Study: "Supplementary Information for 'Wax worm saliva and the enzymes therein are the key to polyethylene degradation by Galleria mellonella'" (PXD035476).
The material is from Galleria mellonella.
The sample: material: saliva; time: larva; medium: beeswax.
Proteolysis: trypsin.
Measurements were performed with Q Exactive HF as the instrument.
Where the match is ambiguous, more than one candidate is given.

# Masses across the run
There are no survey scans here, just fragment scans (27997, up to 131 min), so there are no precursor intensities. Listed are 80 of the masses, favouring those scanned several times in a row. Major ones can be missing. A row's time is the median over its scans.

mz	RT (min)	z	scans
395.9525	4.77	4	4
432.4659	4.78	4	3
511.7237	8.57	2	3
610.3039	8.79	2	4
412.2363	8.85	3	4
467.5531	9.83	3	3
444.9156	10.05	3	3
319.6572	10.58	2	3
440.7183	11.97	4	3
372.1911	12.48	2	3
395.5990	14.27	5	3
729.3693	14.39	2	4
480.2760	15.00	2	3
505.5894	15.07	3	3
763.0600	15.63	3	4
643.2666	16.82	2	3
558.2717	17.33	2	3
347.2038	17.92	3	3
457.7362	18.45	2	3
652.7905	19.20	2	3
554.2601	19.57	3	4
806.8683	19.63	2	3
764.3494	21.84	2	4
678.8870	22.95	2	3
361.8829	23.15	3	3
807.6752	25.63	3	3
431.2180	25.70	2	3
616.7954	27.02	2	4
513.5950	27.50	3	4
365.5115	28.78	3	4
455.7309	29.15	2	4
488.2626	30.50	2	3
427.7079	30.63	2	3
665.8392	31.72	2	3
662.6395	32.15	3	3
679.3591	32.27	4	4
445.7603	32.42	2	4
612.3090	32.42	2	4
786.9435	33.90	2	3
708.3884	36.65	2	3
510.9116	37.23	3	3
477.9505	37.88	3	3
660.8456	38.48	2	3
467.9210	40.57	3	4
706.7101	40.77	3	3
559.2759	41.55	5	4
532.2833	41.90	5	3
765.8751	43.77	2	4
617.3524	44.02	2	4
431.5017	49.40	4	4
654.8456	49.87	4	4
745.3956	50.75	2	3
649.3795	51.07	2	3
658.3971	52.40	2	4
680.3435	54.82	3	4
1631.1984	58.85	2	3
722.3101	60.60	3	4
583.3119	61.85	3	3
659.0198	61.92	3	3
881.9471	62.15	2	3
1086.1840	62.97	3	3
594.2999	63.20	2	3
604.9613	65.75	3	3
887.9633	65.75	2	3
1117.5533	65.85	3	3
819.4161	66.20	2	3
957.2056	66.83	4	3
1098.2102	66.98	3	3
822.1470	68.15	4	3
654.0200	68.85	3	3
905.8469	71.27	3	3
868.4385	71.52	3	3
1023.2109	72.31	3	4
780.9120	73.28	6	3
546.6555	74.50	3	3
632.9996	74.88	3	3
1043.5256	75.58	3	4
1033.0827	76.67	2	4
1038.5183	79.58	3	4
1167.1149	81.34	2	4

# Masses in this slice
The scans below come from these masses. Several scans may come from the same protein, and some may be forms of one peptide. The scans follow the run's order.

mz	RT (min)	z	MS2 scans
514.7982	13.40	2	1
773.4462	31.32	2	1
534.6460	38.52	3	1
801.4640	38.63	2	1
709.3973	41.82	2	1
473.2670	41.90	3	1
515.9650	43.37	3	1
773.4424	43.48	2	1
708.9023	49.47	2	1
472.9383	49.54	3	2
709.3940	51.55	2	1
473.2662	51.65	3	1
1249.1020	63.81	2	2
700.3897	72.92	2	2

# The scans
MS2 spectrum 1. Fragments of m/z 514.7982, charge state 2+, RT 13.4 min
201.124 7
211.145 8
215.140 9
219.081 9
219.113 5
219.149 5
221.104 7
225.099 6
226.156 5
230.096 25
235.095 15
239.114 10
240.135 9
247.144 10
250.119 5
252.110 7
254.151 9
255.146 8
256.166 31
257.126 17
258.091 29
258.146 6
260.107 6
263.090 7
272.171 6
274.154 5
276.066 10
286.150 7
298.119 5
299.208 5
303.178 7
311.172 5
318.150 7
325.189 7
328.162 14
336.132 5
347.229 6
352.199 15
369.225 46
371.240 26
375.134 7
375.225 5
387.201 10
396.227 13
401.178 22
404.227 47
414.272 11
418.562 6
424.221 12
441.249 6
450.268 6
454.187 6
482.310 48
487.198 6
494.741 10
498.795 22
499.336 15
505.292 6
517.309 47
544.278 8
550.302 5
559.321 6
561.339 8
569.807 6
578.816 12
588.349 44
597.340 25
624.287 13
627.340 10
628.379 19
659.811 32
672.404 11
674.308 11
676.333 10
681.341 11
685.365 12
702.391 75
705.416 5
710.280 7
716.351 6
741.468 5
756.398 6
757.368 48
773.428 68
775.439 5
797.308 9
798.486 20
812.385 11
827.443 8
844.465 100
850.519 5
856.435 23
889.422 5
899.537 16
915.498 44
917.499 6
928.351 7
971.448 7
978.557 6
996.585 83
Leading candidate: LAAANAITQR, 99%
Peak identities:
y2: 303.178
y3: 404.227
y4: 517.309
y5: 588.349
y6: 702.391
y7: 773.428
y8: 844.465
y9: 915.498
b3: 256.166
b5: 441.249
y2-NH3: 286.150
y3-NH3: 387.201
y6-NH3: 685.365
y7-NH3: 756.398
y8-NH3: 827.443
b5-NH3: 424.221
AAN internal: 257.126
AAAN internal: 328.162

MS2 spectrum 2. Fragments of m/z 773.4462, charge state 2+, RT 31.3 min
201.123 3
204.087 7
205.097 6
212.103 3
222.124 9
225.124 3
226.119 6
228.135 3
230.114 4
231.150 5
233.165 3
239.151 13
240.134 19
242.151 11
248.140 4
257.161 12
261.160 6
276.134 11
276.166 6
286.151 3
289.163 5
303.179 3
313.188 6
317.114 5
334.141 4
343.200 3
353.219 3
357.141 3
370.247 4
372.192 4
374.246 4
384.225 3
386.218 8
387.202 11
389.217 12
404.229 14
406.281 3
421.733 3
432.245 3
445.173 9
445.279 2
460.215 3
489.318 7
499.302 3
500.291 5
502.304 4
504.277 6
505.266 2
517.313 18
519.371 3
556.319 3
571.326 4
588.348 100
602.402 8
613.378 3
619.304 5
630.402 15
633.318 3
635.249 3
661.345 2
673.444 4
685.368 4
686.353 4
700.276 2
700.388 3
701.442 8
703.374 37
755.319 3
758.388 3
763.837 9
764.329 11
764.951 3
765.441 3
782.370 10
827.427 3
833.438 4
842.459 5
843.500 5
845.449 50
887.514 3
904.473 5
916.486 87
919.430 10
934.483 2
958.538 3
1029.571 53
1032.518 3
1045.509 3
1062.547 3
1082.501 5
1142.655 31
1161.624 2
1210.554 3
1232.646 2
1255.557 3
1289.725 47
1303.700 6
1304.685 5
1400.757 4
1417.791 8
Compared with scan 1, the neutral mass is about 517.30 Da heavier. Recurring here: scan 1's y2 and y5. Moved by the same mass: that scan's b5 to 958.538 (b9 here).
Leading candidate: KQFLLAAAN(deam)AITQR, 99%
Peak identities:
y2: 303.179
y5: 588.348
y6: 703.374
y8: 845.449
y9: 916.486
y12: 1289.725
y13: 1417.791
b2: 257.161
b3: 404.229
b4: 517.313
b5: 630.402
b6: 701.442
b8: 843.500
b9: 958.538
b10: 1029.571
b11: 1142.655
y2-NH3: 286.151
y5-NH3: 571.326
y6-H2O: 685.368
y6-NH3: 686.353
y8-H2O: 827.427
y13-NH3: 1400.757
y13-H2O 2+: 700.388
b2-H2O: 239.151
b2-NH3: 240.134
b3-H2O: 386.218
b3-NH3: 387.202
b4-H2O: 499.302
b4-NH3: 500.291
b5-NH3: 613.378
a4: 489.318
a5: 602.402
a6: 673.444
TQ-H2O internal: 212.103
TQ internal: 230.114
FL-CO internal: 233.165
QF-CO internal: 248.140
FL internal: 261.160
QF internal: 276.134
ITQ internal: 343.200
FLL internal: 374.246
QFL internal: 389.217
FLLA internal: 445.279
QFLL internal: 502.304

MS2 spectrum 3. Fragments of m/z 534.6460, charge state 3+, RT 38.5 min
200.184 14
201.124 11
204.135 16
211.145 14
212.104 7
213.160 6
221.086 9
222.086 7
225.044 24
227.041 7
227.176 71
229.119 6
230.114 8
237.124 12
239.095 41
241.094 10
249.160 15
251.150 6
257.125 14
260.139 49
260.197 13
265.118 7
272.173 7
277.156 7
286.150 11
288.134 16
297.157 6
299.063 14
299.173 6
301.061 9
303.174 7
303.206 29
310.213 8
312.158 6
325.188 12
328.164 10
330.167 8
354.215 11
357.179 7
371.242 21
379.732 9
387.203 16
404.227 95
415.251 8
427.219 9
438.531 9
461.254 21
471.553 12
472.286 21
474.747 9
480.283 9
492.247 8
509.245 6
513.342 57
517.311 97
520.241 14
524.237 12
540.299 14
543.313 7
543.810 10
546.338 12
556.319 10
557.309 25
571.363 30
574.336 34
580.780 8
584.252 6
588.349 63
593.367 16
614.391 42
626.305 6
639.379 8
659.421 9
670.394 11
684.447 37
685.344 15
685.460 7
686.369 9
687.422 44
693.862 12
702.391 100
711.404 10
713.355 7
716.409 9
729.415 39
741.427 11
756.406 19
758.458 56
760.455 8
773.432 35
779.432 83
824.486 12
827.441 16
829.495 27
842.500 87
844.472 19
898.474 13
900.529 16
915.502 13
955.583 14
Against scan 1, the neutral mass is about 573.33 Da heavier. Recurring here: scan 1's y2, y3, y4, y5, y6, y7, y8 and y9. Shifted by that mass: scan 1's b3 to 829.495 (b7 here).
Leading candidate: K(cam)QFLLAAANAITQR, 50%; else (cam)-KQFLLAAANAITQR, 25%
Peak identities for the first candidate:
y2: 303.174
y3: 404.227
y4: 517.311
y5: 588.349
y6: 702.391
y7: 773.432
y8: 844.472
y9: 915.502
b3: 461.254
b4: 574.336
b5: 687.422
b6: 758.458
b6 2+: 379.732
b7: 829.495
b7 2+: 415.251
b8: 900.529
b10 2+: 543.313
y2-NH3: 286.150
y3-NH3: 387.203
y7-NH3: 756.406
y8-NH3: 827.441
y9-NH3: 898.474
b2-NH3: 297.157
b4-NH3: 557.309
b5-NH3: 670.394
b6-NH3: 741.427
a4: 546.338
AAN internal: 257.125
NAI internal: 299.173
AAAN internal: 328.164

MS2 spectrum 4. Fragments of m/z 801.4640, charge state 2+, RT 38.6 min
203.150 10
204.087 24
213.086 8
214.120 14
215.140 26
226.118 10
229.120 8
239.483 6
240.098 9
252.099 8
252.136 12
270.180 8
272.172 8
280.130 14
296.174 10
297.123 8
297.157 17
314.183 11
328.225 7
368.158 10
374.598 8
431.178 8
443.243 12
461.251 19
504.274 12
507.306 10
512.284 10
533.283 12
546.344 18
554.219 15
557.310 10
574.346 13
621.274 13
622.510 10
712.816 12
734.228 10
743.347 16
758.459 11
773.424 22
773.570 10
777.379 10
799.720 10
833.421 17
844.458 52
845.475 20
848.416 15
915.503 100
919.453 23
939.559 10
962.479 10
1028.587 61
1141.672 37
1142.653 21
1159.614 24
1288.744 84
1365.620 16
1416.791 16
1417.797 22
Leading candidate: (cam)-KQFLLAAANAITQR, 50%; else K(cam)QFLLAAANAITQR, 40%
Peak identities for the first candidate:
y7: 773.424
y8: 844.458
y9: 915.503
y10: 1028.587
y11: 1141.672
y12: 1288.744
y13: 1416.791
b2: 314.183
b3: 461.251
b6: 758.459
b2-H2O: 296.174
b2-NH3: 297.157
b3-H2O: 443.243
b4-NH3: 557.310
AAA internal: 214.120
IT internal: 215.140
y13 isotope: 1417.797

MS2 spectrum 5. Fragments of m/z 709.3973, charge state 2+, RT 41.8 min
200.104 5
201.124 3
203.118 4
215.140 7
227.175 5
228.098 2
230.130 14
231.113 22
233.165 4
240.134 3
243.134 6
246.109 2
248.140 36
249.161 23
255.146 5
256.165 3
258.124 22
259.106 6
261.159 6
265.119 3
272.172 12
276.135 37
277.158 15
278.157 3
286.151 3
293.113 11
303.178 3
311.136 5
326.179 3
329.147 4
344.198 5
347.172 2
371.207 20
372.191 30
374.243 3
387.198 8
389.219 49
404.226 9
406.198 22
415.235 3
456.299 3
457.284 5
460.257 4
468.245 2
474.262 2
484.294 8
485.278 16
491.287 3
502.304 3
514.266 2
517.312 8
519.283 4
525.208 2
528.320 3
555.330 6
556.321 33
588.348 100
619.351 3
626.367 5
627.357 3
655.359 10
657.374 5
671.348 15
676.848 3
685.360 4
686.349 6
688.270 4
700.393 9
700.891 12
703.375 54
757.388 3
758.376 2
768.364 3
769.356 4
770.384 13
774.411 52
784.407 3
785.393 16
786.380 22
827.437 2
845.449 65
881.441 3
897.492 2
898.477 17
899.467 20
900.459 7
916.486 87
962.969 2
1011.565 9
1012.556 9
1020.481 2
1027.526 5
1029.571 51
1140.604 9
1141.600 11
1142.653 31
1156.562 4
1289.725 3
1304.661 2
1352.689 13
Against scan 2, the neutral mass is about 128.10 Da lighter. Shared peaks include that scan's y2, y5, y6, y8, y9 and y12. Shifted by that mass: that scan's b3 to 276.135 (b2 here), b4 to 389.219 (b3 here), b5 to 502.304 (b4 here).
Leading candidate: QFLLAAAN(deam)AITQR, 99%
Peak identities:
y2: 303.178
y3: 404.226
y4: 517.312
y5: 588.348
y6: 703.375
y7: 774.411
y8: 845.449
y9: 916.486
y10: 1029.571
y11: 1142.653
y12: 1289.725
b2: 276.135
b3: 389.219
b4: 502.304
y2-NH3: 286.151
y3-NH3: 387.198
y6-H2O: 685.360
y6-NH3: 686.349
y7-NH3: 757.388
y8-H2O: 827.437
y9-H2O: 898.477
y9-NH3: 899.467
y10-H2O: 1011.565
b2-H2O: 258.124
b2-NH3: 259.106
b3-H2O: 371.207
b3-NH3: 372.191
b4-H2O: 484.294
b4-NH3: 485.278
b5-H2O: 555.330
b6-H2O: 626.367
b6-NH3: 627.357
a2: 248.140
prec-H2O 2+: 700.393
IT internal: 215.140
LL internal: 227.175
FL-CO internal: 233.165
LAA internal: 256.165
FL internal: 261.159
AAAN(deam) internal: 329.147
FLL internal: 374.243
prec-H2O 2+ isotope: 700.891

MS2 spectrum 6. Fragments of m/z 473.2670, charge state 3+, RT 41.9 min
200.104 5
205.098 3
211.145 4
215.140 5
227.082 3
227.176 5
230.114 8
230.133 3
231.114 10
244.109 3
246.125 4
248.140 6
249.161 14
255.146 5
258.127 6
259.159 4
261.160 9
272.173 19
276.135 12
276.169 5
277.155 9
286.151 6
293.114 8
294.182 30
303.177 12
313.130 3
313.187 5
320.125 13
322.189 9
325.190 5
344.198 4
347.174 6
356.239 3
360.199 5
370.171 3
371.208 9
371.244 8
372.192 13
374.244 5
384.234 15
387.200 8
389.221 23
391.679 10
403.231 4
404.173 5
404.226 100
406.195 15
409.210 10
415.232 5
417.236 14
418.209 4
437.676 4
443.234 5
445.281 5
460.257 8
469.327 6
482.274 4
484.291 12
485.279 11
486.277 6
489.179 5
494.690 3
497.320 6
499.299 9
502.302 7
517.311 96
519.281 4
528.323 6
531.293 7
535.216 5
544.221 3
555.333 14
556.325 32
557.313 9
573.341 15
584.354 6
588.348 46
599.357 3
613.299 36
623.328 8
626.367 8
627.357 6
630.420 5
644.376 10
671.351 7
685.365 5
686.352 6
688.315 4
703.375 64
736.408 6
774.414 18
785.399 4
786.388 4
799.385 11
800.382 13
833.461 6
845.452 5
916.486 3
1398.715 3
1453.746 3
Same neutral mass as scan 5, in a different charge state and at about the same time. Shared peaks include that scan's y2, y3, y4, y5, y6, y7, y8 and y9.
Leading candidate: QFLLAAAN(deam)AITQR, 99%
Peak identities:
y2: 303.177
y3: 404.226
y4: 517.311
y4 2+: 259.159
y5: 588.348
y6: 703.375
y7: 774.414
y8: 845.452
y9: 916.486
b2: 276.135
b3: 389.221
b4: 502.302
b5: 573.341
b6: 644.376
y2-NH3: 286.151
y3-NH3: 387.200
y4-H2O: 499.299
y6-H2O: 685.365
y6-NH3: 686.352
b2-H2O: 258.127
b3-H2O: 371.208
b3-NH3: 372.192
b4-H2O: 484.291
b4-NH3: 485.279
b5-H2O: 555.333
b6-H2O: 626.367
b6-NH3: 627.357
a2: 248.140
IT internal: 215.140
LL internal: 227.176
TQ internal: 230.114
FL internal: 261.160
FLL internal: 374.244
FLLA internal: 445.281

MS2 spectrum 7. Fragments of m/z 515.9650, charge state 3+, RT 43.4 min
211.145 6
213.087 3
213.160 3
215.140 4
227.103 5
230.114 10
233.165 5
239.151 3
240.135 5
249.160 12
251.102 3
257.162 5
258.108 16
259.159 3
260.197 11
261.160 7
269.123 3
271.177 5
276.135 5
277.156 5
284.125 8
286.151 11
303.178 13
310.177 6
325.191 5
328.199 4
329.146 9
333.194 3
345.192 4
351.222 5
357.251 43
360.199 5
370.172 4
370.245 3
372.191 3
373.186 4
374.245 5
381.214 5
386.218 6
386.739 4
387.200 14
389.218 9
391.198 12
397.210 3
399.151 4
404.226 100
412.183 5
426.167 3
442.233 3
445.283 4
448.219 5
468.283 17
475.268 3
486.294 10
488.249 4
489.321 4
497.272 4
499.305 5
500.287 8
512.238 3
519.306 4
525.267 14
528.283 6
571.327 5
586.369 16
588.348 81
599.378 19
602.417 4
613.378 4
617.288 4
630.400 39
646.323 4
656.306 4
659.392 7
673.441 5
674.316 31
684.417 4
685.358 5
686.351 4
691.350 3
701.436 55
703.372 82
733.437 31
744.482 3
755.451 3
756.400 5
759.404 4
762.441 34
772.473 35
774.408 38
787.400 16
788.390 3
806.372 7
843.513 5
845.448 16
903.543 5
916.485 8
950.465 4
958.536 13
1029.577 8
The same neutral mass as scan 2, in a different charge state, but 12 min later. The peaks in common include scan 2's b8, b9, b10, y2, y5, y6, y8 and y9.
Leading candidate: KQFLLAAAN(deam)AITQR, 99%
Peak identities:
y2: 303.178
y5: 588.348
y6: 703.372
y7: 774.408
y8: 845.448
y9: 916.485
b2: 257.162
b3: 404.226
b4 2+: 259.159
b5: 630.400
b6: 701.436
b6 2+: 351.222
b7: 772.473
b7 2+: 386.739
b8: 843.513
b9: 958.536
b10: 1029.577
y2-NH3: 286.151
y5-NH3: 571.327
y6-H2O: 685.358
y6-NH3: 686.351
y7-H2O: 756.400
b2-H2O: 239.151
b2-NH3: 240.135
b3-H2O: 386.218
b3-NH3: 387.200
b4-H2O: 499.305
b4-NH3: 500.287
b5-NH3: 613.378
b6-NH3: 684.417
b7-NH3: 755.451
a6: 673.441
a7: 744.482
IT internal: 215.140
TQ internal: 230.114
FL-CO internal: 233.165
AAN(deam) internal: 258.108
FL internal: 261.160
QF internal: 276.135
AAAN(deam) internal: 329.146
FLL internal: 374.245
QFL internal: 389.218
FLLA internal: 445.283

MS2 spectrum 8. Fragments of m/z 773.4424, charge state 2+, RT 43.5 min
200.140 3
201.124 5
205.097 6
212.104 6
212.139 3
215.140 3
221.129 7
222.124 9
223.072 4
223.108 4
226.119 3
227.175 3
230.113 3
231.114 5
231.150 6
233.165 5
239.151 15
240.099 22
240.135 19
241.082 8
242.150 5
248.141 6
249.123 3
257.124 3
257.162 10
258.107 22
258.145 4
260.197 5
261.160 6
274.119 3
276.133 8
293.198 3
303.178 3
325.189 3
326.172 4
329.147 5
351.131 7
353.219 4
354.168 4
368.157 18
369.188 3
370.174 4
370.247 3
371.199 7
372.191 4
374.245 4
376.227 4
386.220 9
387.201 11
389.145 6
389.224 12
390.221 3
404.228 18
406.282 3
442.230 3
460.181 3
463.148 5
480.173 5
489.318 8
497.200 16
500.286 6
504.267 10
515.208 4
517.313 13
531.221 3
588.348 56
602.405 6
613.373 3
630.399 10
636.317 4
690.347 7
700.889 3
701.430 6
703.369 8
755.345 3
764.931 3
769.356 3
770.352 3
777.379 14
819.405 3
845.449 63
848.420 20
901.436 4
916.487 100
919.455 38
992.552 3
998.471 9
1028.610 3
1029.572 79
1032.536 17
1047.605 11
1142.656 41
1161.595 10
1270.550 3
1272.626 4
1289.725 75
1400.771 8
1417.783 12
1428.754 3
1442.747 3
The same neutral mass as scan 7, in a different charge state and at about the same time. Shared peaks include that scan's b5, b6, b10, y2, y5, y6, y8 and y9.
Leading candidate: KQFLLAAAN(deam)AITQR, 99%
Peak identities:
y2: 303.178
y5: 588.348
y6: 703.369
y8: 845.449
y9: 916.487
y12: 1289.725
y13: 1417.783
b2: 257.162
b3: 404.228
b4: 517.313
b5: 630.399
b6: 701.430
b10: 1029.572
b11: 1142.656
y13-NH3 2+: 700.889
b2-H2O: 239.151
b2-NH3: 240.135
b3-H2O: 386.220
b3-NH3: 387.201
b4-NH3: 500.286
b5-NH3: 613.373
a4: 489.318
a5: 602.405
prec-NH3 2+: 764.931
TQ-H2O internal: 212.104
IT internal: 215.140
LL internal: 227.175
TQ internal: 230.113
FL-CO internal: 233.165
QF-CO internal: 248.141
AAN(deam) internal: 258.107
FL internal: 261.160
QF internal: 276.133
AAAN(deam) internal: 329.147
FLL internal: 374.245

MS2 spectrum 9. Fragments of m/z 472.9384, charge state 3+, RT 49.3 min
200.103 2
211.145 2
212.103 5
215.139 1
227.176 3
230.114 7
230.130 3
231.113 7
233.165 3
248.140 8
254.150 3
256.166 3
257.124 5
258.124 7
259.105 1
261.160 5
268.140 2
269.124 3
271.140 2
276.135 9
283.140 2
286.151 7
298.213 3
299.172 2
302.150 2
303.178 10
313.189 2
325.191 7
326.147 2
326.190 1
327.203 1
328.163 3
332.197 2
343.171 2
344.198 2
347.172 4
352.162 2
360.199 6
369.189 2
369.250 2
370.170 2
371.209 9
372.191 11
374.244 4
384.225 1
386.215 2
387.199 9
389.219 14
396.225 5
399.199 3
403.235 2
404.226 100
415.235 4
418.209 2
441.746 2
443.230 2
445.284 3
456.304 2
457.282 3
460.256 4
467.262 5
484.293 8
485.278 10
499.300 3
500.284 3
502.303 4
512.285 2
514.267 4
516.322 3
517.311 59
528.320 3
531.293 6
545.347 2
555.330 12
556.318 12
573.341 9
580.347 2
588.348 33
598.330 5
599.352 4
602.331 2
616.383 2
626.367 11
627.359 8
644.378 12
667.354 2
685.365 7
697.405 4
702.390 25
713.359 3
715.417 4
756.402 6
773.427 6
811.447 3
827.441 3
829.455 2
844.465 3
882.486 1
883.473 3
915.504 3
Relative to scan 6, this peptide measures about 0.99 Da lighter. The peaks in common include that scan's b3, b4, b5, b6, y2, y3, y4 and y5. Shifted by that mass: scan 6's y6 to 702.390, y7 to 773.427, y8 to 844.465, y9 to 915.504.
Leading candidate: QFLLAAANAITQR, 99%
Peak identities:
y2: 303.178
y3: 404.226
y4: 517.311
y5: 588.348
y6: 702.390
y7: 773.427
y8: 844.465
y9: 915.504
b2: 276.135
b3: 389.219
b4: 502.303
b5: 573.341
b6: 644.378
b7: 715.417
b8: 829.455
y2-NH3: 286.151
y3-H2O: 386.215
y3-NH3: 387.199
y4-H2O: 499.300
y4-NH3: 500.284
y6-NH3: 685.365
y7-NH3: 756.402
y8-NH3: 827.441
b2-H2O: 258.124
b2-NH3: 259.105
b3-H2O: 371.209
b3-NH3: 372.191
b4-H2O: 484.293
b4-NH3: 485.278
b5-H2O: 555.330
b5-NH3: 556.318
b6-H2O: 626.367
b7-H2O: 697.405
b8-H2O: 811.447
b9-H2O: 882.486
b9-NH3: 883.473
a2: 248.140
a5: 545.347
a6: 616.383
prec-NH3 3+: 467.262
TQ-H2O internal: 212.103
IT internal: 215.139
LL internal: 227.176
TQ internal: 230.114
FL-CO internal: 233.165
LAA internal: 256.166
AAN internal: 257.124
FL internal: 261.160
LLA internal: 298.213
NAI internal: 299.172
LAAA internal: 327.203
AAAN internal: 328.163
LLAA internal: 369.250
FLL internal: 374.244
FLLA internal: 445.284

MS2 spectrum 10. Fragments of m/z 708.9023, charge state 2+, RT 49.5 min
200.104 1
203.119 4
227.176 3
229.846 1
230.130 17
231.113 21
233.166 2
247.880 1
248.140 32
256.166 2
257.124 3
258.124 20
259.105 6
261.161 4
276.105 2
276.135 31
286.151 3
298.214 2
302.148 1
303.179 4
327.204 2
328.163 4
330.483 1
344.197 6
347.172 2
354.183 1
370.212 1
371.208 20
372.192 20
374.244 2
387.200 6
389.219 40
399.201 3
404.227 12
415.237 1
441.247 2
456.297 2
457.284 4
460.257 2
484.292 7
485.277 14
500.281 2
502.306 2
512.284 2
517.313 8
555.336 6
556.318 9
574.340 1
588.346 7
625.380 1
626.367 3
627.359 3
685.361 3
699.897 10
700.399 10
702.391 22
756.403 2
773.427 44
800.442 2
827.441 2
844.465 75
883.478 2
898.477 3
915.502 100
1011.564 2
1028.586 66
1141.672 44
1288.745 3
The same neutral mass as scan 9, at another charge and at about the same time. Shared peaks include that scan's y2, y3, y4, y5, y6, y7, y8 and y9.
Leading candidate: QFLLAAANAITQR, 99%
Peak identities:
y2: 303.179
y3: 404.227
y4: 517.313
y5: 588.346
y6: 702.391
y7: 773.427
y8: 844.465
y9: 915.502
y10: 1028.586
y11: 1141.672
y12: 1288.745
b2: 276.135
b3: 389.219
b4: 502.306
y2-NH3: 286.151
y3-NH3: 387.200
y4-NH3: 500.281
y6-NH3: 685.361
y7-NH3: 756.403
y8-NH3: 827.441
y9-NH3: 898.477
y10-NH3: 1011.564
b2-H2O: 258.124
b2-NH3: 259.105
b3-H2O: 371.208
b3-NH3: 372.192
b4-H2O: 484.292
b4-NH3: 485.277
b5-H2O: 555.336
b5-NH3: 556.318
b6-H2O: 626.367
a2: 248.140
prec-H2O 2+: 699.897
LL internal: 227.176
FL-CO internal: 233.166
LAA internal: 256.166
AAN internal: 257.124
FL internal: 261.161
LLA internal: 298.214
LAAA internal: 327.204
AAAN internal: 328.163
ANAI internal: 370.212
FLL internal: 374.244
prec-H2O 2+ isotope: 700.399

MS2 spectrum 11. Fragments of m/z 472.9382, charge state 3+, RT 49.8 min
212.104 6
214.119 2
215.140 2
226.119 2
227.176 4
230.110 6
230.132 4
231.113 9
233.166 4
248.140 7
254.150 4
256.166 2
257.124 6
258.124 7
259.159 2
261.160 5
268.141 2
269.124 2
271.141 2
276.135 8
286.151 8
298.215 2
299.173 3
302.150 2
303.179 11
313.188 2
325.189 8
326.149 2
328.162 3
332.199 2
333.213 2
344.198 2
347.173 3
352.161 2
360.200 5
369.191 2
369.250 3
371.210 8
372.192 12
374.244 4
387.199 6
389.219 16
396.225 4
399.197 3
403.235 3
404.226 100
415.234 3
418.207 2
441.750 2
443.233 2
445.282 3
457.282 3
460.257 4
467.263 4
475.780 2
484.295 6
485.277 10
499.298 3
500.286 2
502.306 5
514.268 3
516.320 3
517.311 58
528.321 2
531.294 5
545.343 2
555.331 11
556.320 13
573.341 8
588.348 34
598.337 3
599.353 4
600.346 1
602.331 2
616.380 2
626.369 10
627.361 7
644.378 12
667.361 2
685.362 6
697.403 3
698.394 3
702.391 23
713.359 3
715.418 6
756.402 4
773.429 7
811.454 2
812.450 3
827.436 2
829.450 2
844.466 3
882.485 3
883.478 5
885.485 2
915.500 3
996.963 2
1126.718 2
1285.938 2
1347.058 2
Same precursor as scan 9. Shared peaks include that scan's y2, y3, y4, y5, y6, y7, y8 and y9.
Leading candidate: QFLLAAANAITQR, 99%
Peak identities:
y2: 303.179
y3: 404.226
y4: 517.311
y4 2+: 259.159
y5: 588.348
y6: 702.391
y7: 773.429
y8: 844.466
y9: 915.500
b2: 276.135
b3: 389.219
b4: 502.306
b5: 573.341
b6: 644.378
b7: 715.418
y2-NH3: 286.151
y3-NH3: 387.199
y4-H2O: 499.298
y4-NH3: 500.286
y6-NH3: 685.362
y7-NH3: 756.402
y8-NH3: 827.436
b2-H2O: 258.124
b3-H2O: 371.210
b3-NH3: 372.192
b4-H2O: 484.295
b4-NH3: 485.277
b5-H2O: 555.331
b5-NH3: 556.320
b6-H2O: 626.369
b7-H2O: 697.403
b7-NH3: 698.394
b8-H2O: 811.454
b9-H2O: 882.485
b9-NH3: 883.478
a2: 248.140
a5: 545.343
a6: 616.380
prec-NH3 3+: 467.263
AAA internal: 214.119
IT internal: 215.140
LL internal: 227.176
FL-CO internal: 233.166
LAA internal: 256.166
AAN internal: 257.124
FL internal: 261.160
LLA internal: 298.215
NAI internal: 299.173
AAAN internal: 328.162
LLAA internal: 369.250
FLL internal: 374.244
FLLA internal: 445.282

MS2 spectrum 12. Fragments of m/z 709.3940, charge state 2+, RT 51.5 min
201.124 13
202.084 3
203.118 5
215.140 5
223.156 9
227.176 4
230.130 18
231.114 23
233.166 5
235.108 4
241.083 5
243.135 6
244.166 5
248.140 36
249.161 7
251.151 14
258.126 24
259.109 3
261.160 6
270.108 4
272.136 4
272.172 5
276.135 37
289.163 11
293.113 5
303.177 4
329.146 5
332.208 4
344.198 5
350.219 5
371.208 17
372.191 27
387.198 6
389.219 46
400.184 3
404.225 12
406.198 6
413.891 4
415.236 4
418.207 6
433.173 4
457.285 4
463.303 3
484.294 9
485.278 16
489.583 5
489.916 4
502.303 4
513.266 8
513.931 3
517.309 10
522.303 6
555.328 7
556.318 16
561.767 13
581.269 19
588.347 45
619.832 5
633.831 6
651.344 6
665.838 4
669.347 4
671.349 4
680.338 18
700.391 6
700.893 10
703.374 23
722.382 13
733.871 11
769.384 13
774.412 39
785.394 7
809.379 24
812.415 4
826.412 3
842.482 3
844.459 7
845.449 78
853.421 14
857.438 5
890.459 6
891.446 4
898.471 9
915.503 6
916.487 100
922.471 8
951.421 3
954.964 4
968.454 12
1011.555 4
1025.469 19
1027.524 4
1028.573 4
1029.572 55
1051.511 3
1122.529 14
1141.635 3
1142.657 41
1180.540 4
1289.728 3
Same neutral mass as scan 6, in a different charge state, but 10 min later. Shared peaks include that scan's y2, y3, y4, y5, y6, y7, y8 and y9.
Leading candidate: QFLLAAAN(deam)AITQR, 99%
Peak identities:
y2: 303.177
y3: 404.225
y4: 517.309
y5: 588.347
y6: 703.374
y7: 774.412
y8: 845.449
y9: 916.487
y10: 1029.572
y11: 1142.657
y12: 1289.728
b2: 276.135
b3: 389.219
b4: 502.303
y3-NH3: 387.198
y9-H2O: 898.471
y10-H2O: 1011.555
b2-H2O: 258.126
b2-NH3: 259.109
b3-H2O: 371.208
b3-NH3: 372.191
b4-H2O: 484.294
b4-NH3: 485.278
b5-H2O: 555.328
b5-NH3: 556.318
a2: 248.140
prec-H2O 2+: 700.391
IT internal: 215.140
LL internal: 227.176
FL-CO internal: 233.166
FL internal: 261.160
AAAN(deam) internal: 329.146
prec-H2O 2+ isotope: 700.893

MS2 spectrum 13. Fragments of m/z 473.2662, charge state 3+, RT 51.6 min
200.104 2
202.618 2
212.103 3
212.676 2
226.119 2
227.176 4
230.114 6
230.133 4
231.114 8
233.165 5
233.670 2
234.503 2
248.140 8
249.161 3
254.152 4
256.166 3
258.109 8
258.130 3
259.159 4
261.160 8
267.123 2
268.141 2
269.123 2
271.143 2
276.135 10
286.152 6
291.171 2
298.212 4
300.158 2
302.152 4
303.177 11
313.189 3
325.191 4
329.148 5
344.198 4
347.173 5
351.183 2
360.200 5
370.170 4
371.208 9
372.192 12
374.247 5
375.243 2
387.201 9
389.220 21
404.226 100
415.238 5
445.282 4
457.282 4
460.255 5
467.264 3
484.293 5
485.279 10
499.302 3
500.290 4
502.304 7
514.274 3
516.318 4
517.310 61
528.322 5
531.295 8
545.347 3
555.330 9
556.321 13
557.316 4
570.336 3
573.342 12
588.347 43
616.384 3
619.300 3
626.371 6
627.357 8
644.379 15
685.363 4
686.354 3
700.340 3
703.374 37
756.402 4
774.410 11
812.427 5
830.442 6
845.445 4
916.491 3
Same precursor as scan 6, but 10 min later. Recurring here: scan 6's y3, y4, y4 2+, y5, y6, y7, y8 and y9.
Leading candidate: QFLLAAAN(deam)AITQR, 99%
Peak identities:
y2: 303.177
y3: 404.226
y3 2+: 202.618
y4: 517.310
y4 2+: 259.159
y5: 588.347
y6: 703.374
y7: 774.410
y8: 845.445
y9: 916.491
b2: 276.135
b3: 389.220
b4: 502.304
b5: 573.342
b6: 644.379
b8: 830.442
y2-NH3: 286.152
y3-NH3: 387.201
y4-H2O: 499.302
y5-H2O: 570.336
y6-H2O: 685.363
y6-NH3: 686.354
y7-H2O: 756.402
b3-H2O: 371.208
b3-NH3: 372.192
b4-H2O: 484.293
b4-NH3: 485.279
b5-H2O: 555.330
b6-H2O: 626.371
b6-NH3: 627.357
b8-H2O: 812.427
a2: 248.140
a5: 545.347
a6: 616.384
prec-H2O 3+: 467.264
TQ-H2O internal: 212.103
LL internal: 227.176
TQ internal: 230.114
FL-CO internal: 233.165
LAA internal: 256.166
AAN(deam) internal: 258.109
FL internal: 261.160
LLA internal: 298.212
N(deam)AI internal: 300.158
AAAN(deam) internal: 329.148
FLL internal: 374.247
FLLA internal: 445.282

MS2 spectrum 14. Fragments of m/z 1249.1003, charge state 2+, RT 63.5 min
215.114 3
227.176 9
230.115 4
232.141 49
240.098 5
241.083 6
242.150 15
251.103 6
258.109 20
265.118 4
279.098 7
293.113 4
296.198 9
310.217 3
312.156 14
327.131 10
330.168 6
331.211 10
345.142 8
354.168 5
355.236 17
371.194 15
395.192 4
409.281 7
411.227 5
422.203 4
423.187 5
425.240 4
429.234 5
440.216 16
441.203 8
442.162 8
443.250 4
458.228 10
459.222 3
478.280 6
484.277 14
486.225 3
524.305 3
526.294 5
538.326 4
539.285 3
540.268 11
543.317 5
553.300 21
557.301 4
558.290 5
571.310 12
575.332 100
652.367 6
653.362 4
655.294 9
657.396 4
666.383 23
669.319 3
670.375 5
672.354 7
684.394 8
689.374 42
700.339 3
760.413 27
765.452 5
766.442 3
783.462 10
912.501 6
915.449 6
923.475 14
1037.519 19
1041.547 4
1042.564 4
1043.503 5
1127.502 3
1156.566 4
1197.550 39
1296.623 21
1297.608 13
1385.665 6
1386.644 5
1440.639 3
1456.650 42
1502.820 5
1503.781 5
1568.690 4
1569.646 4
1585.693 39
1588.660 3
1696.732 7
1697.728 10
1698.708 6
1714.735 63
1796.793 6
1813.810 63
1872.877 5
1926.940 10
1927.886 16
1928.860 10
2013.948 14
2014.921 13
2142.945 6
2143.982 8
Leading candidate: ILQESIVEEC(cam)VC(cam)NYANPFVGR, 99%
Peak identities:
y2: 232.141
y3: 331.211
y4: 478.280
y5: 575.332
y6: 689.374
y7: 760.413
y8: 923.475
y9: 1037.519
y10: 1197.550
y11: 1296.623
y12: 1456.650
y13: 1585.693
y14: 1714.735
y15: 1813.810
y18: 2142.945
b2: 227.176
b3: 355.236
b4: 484.277
b5: 571.310
b6: 684.394
b7: 783.462
b8: 912.501
b9: 1041.547
y2-NH3: 215.114
y6-NH3: 672.354
y14-H2O: 1696.732
y15-NH3: 1796.793
y19-NH3 2+: 1127.502
b5-H2O: 553.300
b6-H2O: 666.383
b7-H2O: 765.452
b7-NH3: 766.442
a5: 543.317
QE-CO internal: 230.115
QE-H2O internal: 240.098
LQ internal: 242.150
QE internal: 258.109
ESI-H2O internal: 312.156
QES-H2O internal: 327.131
ESI internal: 330.168
QES internal: 345.142
LQE internal: 371.194
ESIV internal: 429.234
LQES internal: 458.228
y14-H2O isotope: 1697.728

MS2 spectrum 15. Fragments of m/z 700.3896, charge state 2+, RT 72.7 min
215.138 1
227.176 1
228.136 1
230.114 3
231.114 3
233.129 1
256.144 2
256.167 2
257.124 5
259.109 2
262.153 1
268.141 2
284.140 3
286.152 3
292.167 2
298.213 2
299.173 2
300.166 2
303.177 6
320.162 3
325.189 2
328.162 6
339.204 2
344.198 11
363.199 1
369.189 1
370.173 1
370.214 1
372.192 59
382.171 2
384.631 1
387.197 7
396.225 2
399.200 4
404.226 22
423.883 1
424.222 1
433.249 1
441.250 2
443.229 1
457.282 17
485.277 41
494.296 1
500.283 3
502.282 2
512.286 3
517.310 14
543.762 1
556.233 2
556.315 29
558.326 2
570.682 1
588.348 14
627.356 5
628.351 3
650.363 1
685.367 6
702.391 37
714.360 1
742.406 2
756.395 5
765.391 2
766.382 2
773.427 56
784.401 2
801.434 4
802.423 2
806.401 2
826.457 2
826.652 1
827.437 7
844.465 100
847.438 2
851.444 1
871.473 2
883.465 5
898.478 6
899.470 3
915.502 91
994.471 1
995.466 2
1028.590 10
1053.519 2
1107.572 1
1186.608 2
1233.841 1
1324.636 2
Compared with scan 10, the neutral mass is about 17.03 Da lighter. The peaks in common include scan 10's y3, y4, y5, y6, y7, y8, y9 and y10. Moved by the same mass: scan 10's b2 to 259.109, b3 to 372.192, b4 to 485.277.
Leading candidate: (pyro)-QFLLAAANAITQR, 99%
Peak identities:
y2: 303.177
y3: 404.226
y4: 517.310
y5: 588.348
y6: 702.391
y7: 773.427
y8: 844.465
y9: 915.502
y10: 1028.590
b2: 259.109
b3: 372.192
b4: 485.277
b5: 556.315
b6: 627.356
b9: 883.465
y2-NH3: 286.152
y3-NH3: 387.197
y4-NH3: 500.283
y6-NH3: 685.367
y7-NH3: 756.395
y8-H2O: 826.457
y8-NH3: 827.437
y9-NH3: 898.478
a2: 231.114
a3: 344.198
a4: 457.282
IT internal: 215.138
LL internal: 227.176
TQ internal: 230.114
LAA internal: 256.167
AAN internal: 257.124
LLA internal: 298.213
NAI internal: 299.173
AAAN internal: 328.162

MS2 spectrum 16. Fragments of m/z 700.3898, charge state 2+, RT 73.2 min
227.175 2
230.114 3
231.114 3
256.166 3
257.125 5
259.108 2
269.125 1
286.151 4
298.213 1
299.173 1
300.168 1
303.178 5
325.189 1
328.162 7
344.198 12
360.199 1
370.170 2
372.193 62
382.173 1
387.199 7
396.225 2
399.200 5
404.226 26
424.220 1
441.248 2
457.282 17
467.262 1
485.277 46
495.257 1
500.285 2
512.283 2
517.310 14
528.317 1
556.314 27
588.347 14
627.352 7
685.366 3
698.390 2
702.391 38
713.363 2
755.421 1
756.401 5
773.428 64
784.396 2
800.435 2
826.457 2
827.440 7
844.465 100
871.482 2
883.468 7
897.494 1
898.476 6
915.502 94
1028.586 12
The same precursor as scan 15. Shared peaks include scan 15's y3, y4, y5, y6, y7, y8, y9 and y10.
Leading candidate: (pyro)-QFLLAAANAITQR, 99%
Peak identities:
y2: 303.178
y3: 404.226
y4: 517.310
y5: 588.347
y6: 702.391
y7: 773.428
y8: 844.465
y9: 915.502
y10: 1028.586
b2: 259.108
b3: 372.193
b4: 485.277
b5: 556.314
b6: 627.352
b7: 698.390
b9: 883.468
y2-NH3: 286.151
y3-NH3: 387.199
y4-NH3: 500.285
y6-NH3: 685.366
y7-H2O: 755.421
y7-NH3: 756.401
y8-H2O: 826.457
y8-NH3: 827.440
y9-H2O: 897.494
y9-NH3: 898.476
b4-H2O: 467.262
a2: 231.114
a3: 344.198
a4: 457.282
a5: 528.317
LL internal: 227.175
TQ internal: 230.114
LAA internal: 256.166
AAN internal: 257.125
LLA internal: 298.213
NAI internal: 299.173
AAAN internal: 328.162

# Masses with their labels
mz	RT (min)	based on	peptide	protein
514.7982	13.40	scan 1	LAAANAITQR	Apolipophorin isoform X1 (A0A6J1X726)
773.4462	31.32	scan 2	KQFLLAAAN(deam)AITQR	Apolipophorin isoform X1 (A0A6J1X726)
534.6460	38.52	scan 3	K(cam)QFLLAAANAITQR (uncertain)	Apolipophorin isoform X1 (A0A6J1X726), if the peptide is right
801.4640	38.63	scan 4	(cam)-KQFLLAAANAITQR (site uncertain)	Apolipophorin isoform X1 (A0A6J1X726)
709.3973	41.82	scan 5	QFLLAAAN(deam)AITQR	Apolipophorin isoform X1 (A0A6J1X726)
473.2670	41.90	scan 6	QFLLAAAN(deam)AITQR	Apolipophorin isoform X1 (A0A6J1X726)
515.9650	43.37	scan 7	KQFLLAAAN(deam)AITQR	Apolipophorin isoform X1 (A0A6J1X726)
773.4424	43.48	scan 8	KQFLLAAAN(deam)AITQR	Apolipophorin isoform X1 (A0A6J1X726)
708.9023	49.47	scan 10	QFLLAAANAITQR	Apolipophorin isoform X1 (A0A6J1X726)
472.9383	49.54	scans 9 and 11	QFLLAAANAITQR	Apolipophorin isoform X1 (A0A6J1X726)
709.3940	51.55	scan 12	QFLLAAAN(deam)AITQR	Apolipophorin isoform X1 (A0A6J1X726)
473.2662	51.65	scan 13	QFLLAAAN(deam)AITQR	Apolipophorin isoform X1 (A0A6J1X726)
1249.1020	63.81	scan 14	ILQESIVEEC(cam)VC(cam)NYANPFVGR	Apolipophorin isoform X1 (A0A6J1X726)
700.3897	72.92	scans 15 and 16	(pyro)-QFLLAAANAITQR	Apolipophorin isoform X1 (A0A6J1X726)

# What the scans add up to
- Scans 1, 2, 4, 5, 6, 7, 8, 9, 10, 11, 12, 13, 14, 15 and 16: 4 peptides of Apolipophorin isoform X1 (LOC113521068, A0A6J1X726). These scans cover residues 3255-3289 of its 3305 residues. Scan 3 may belong here too.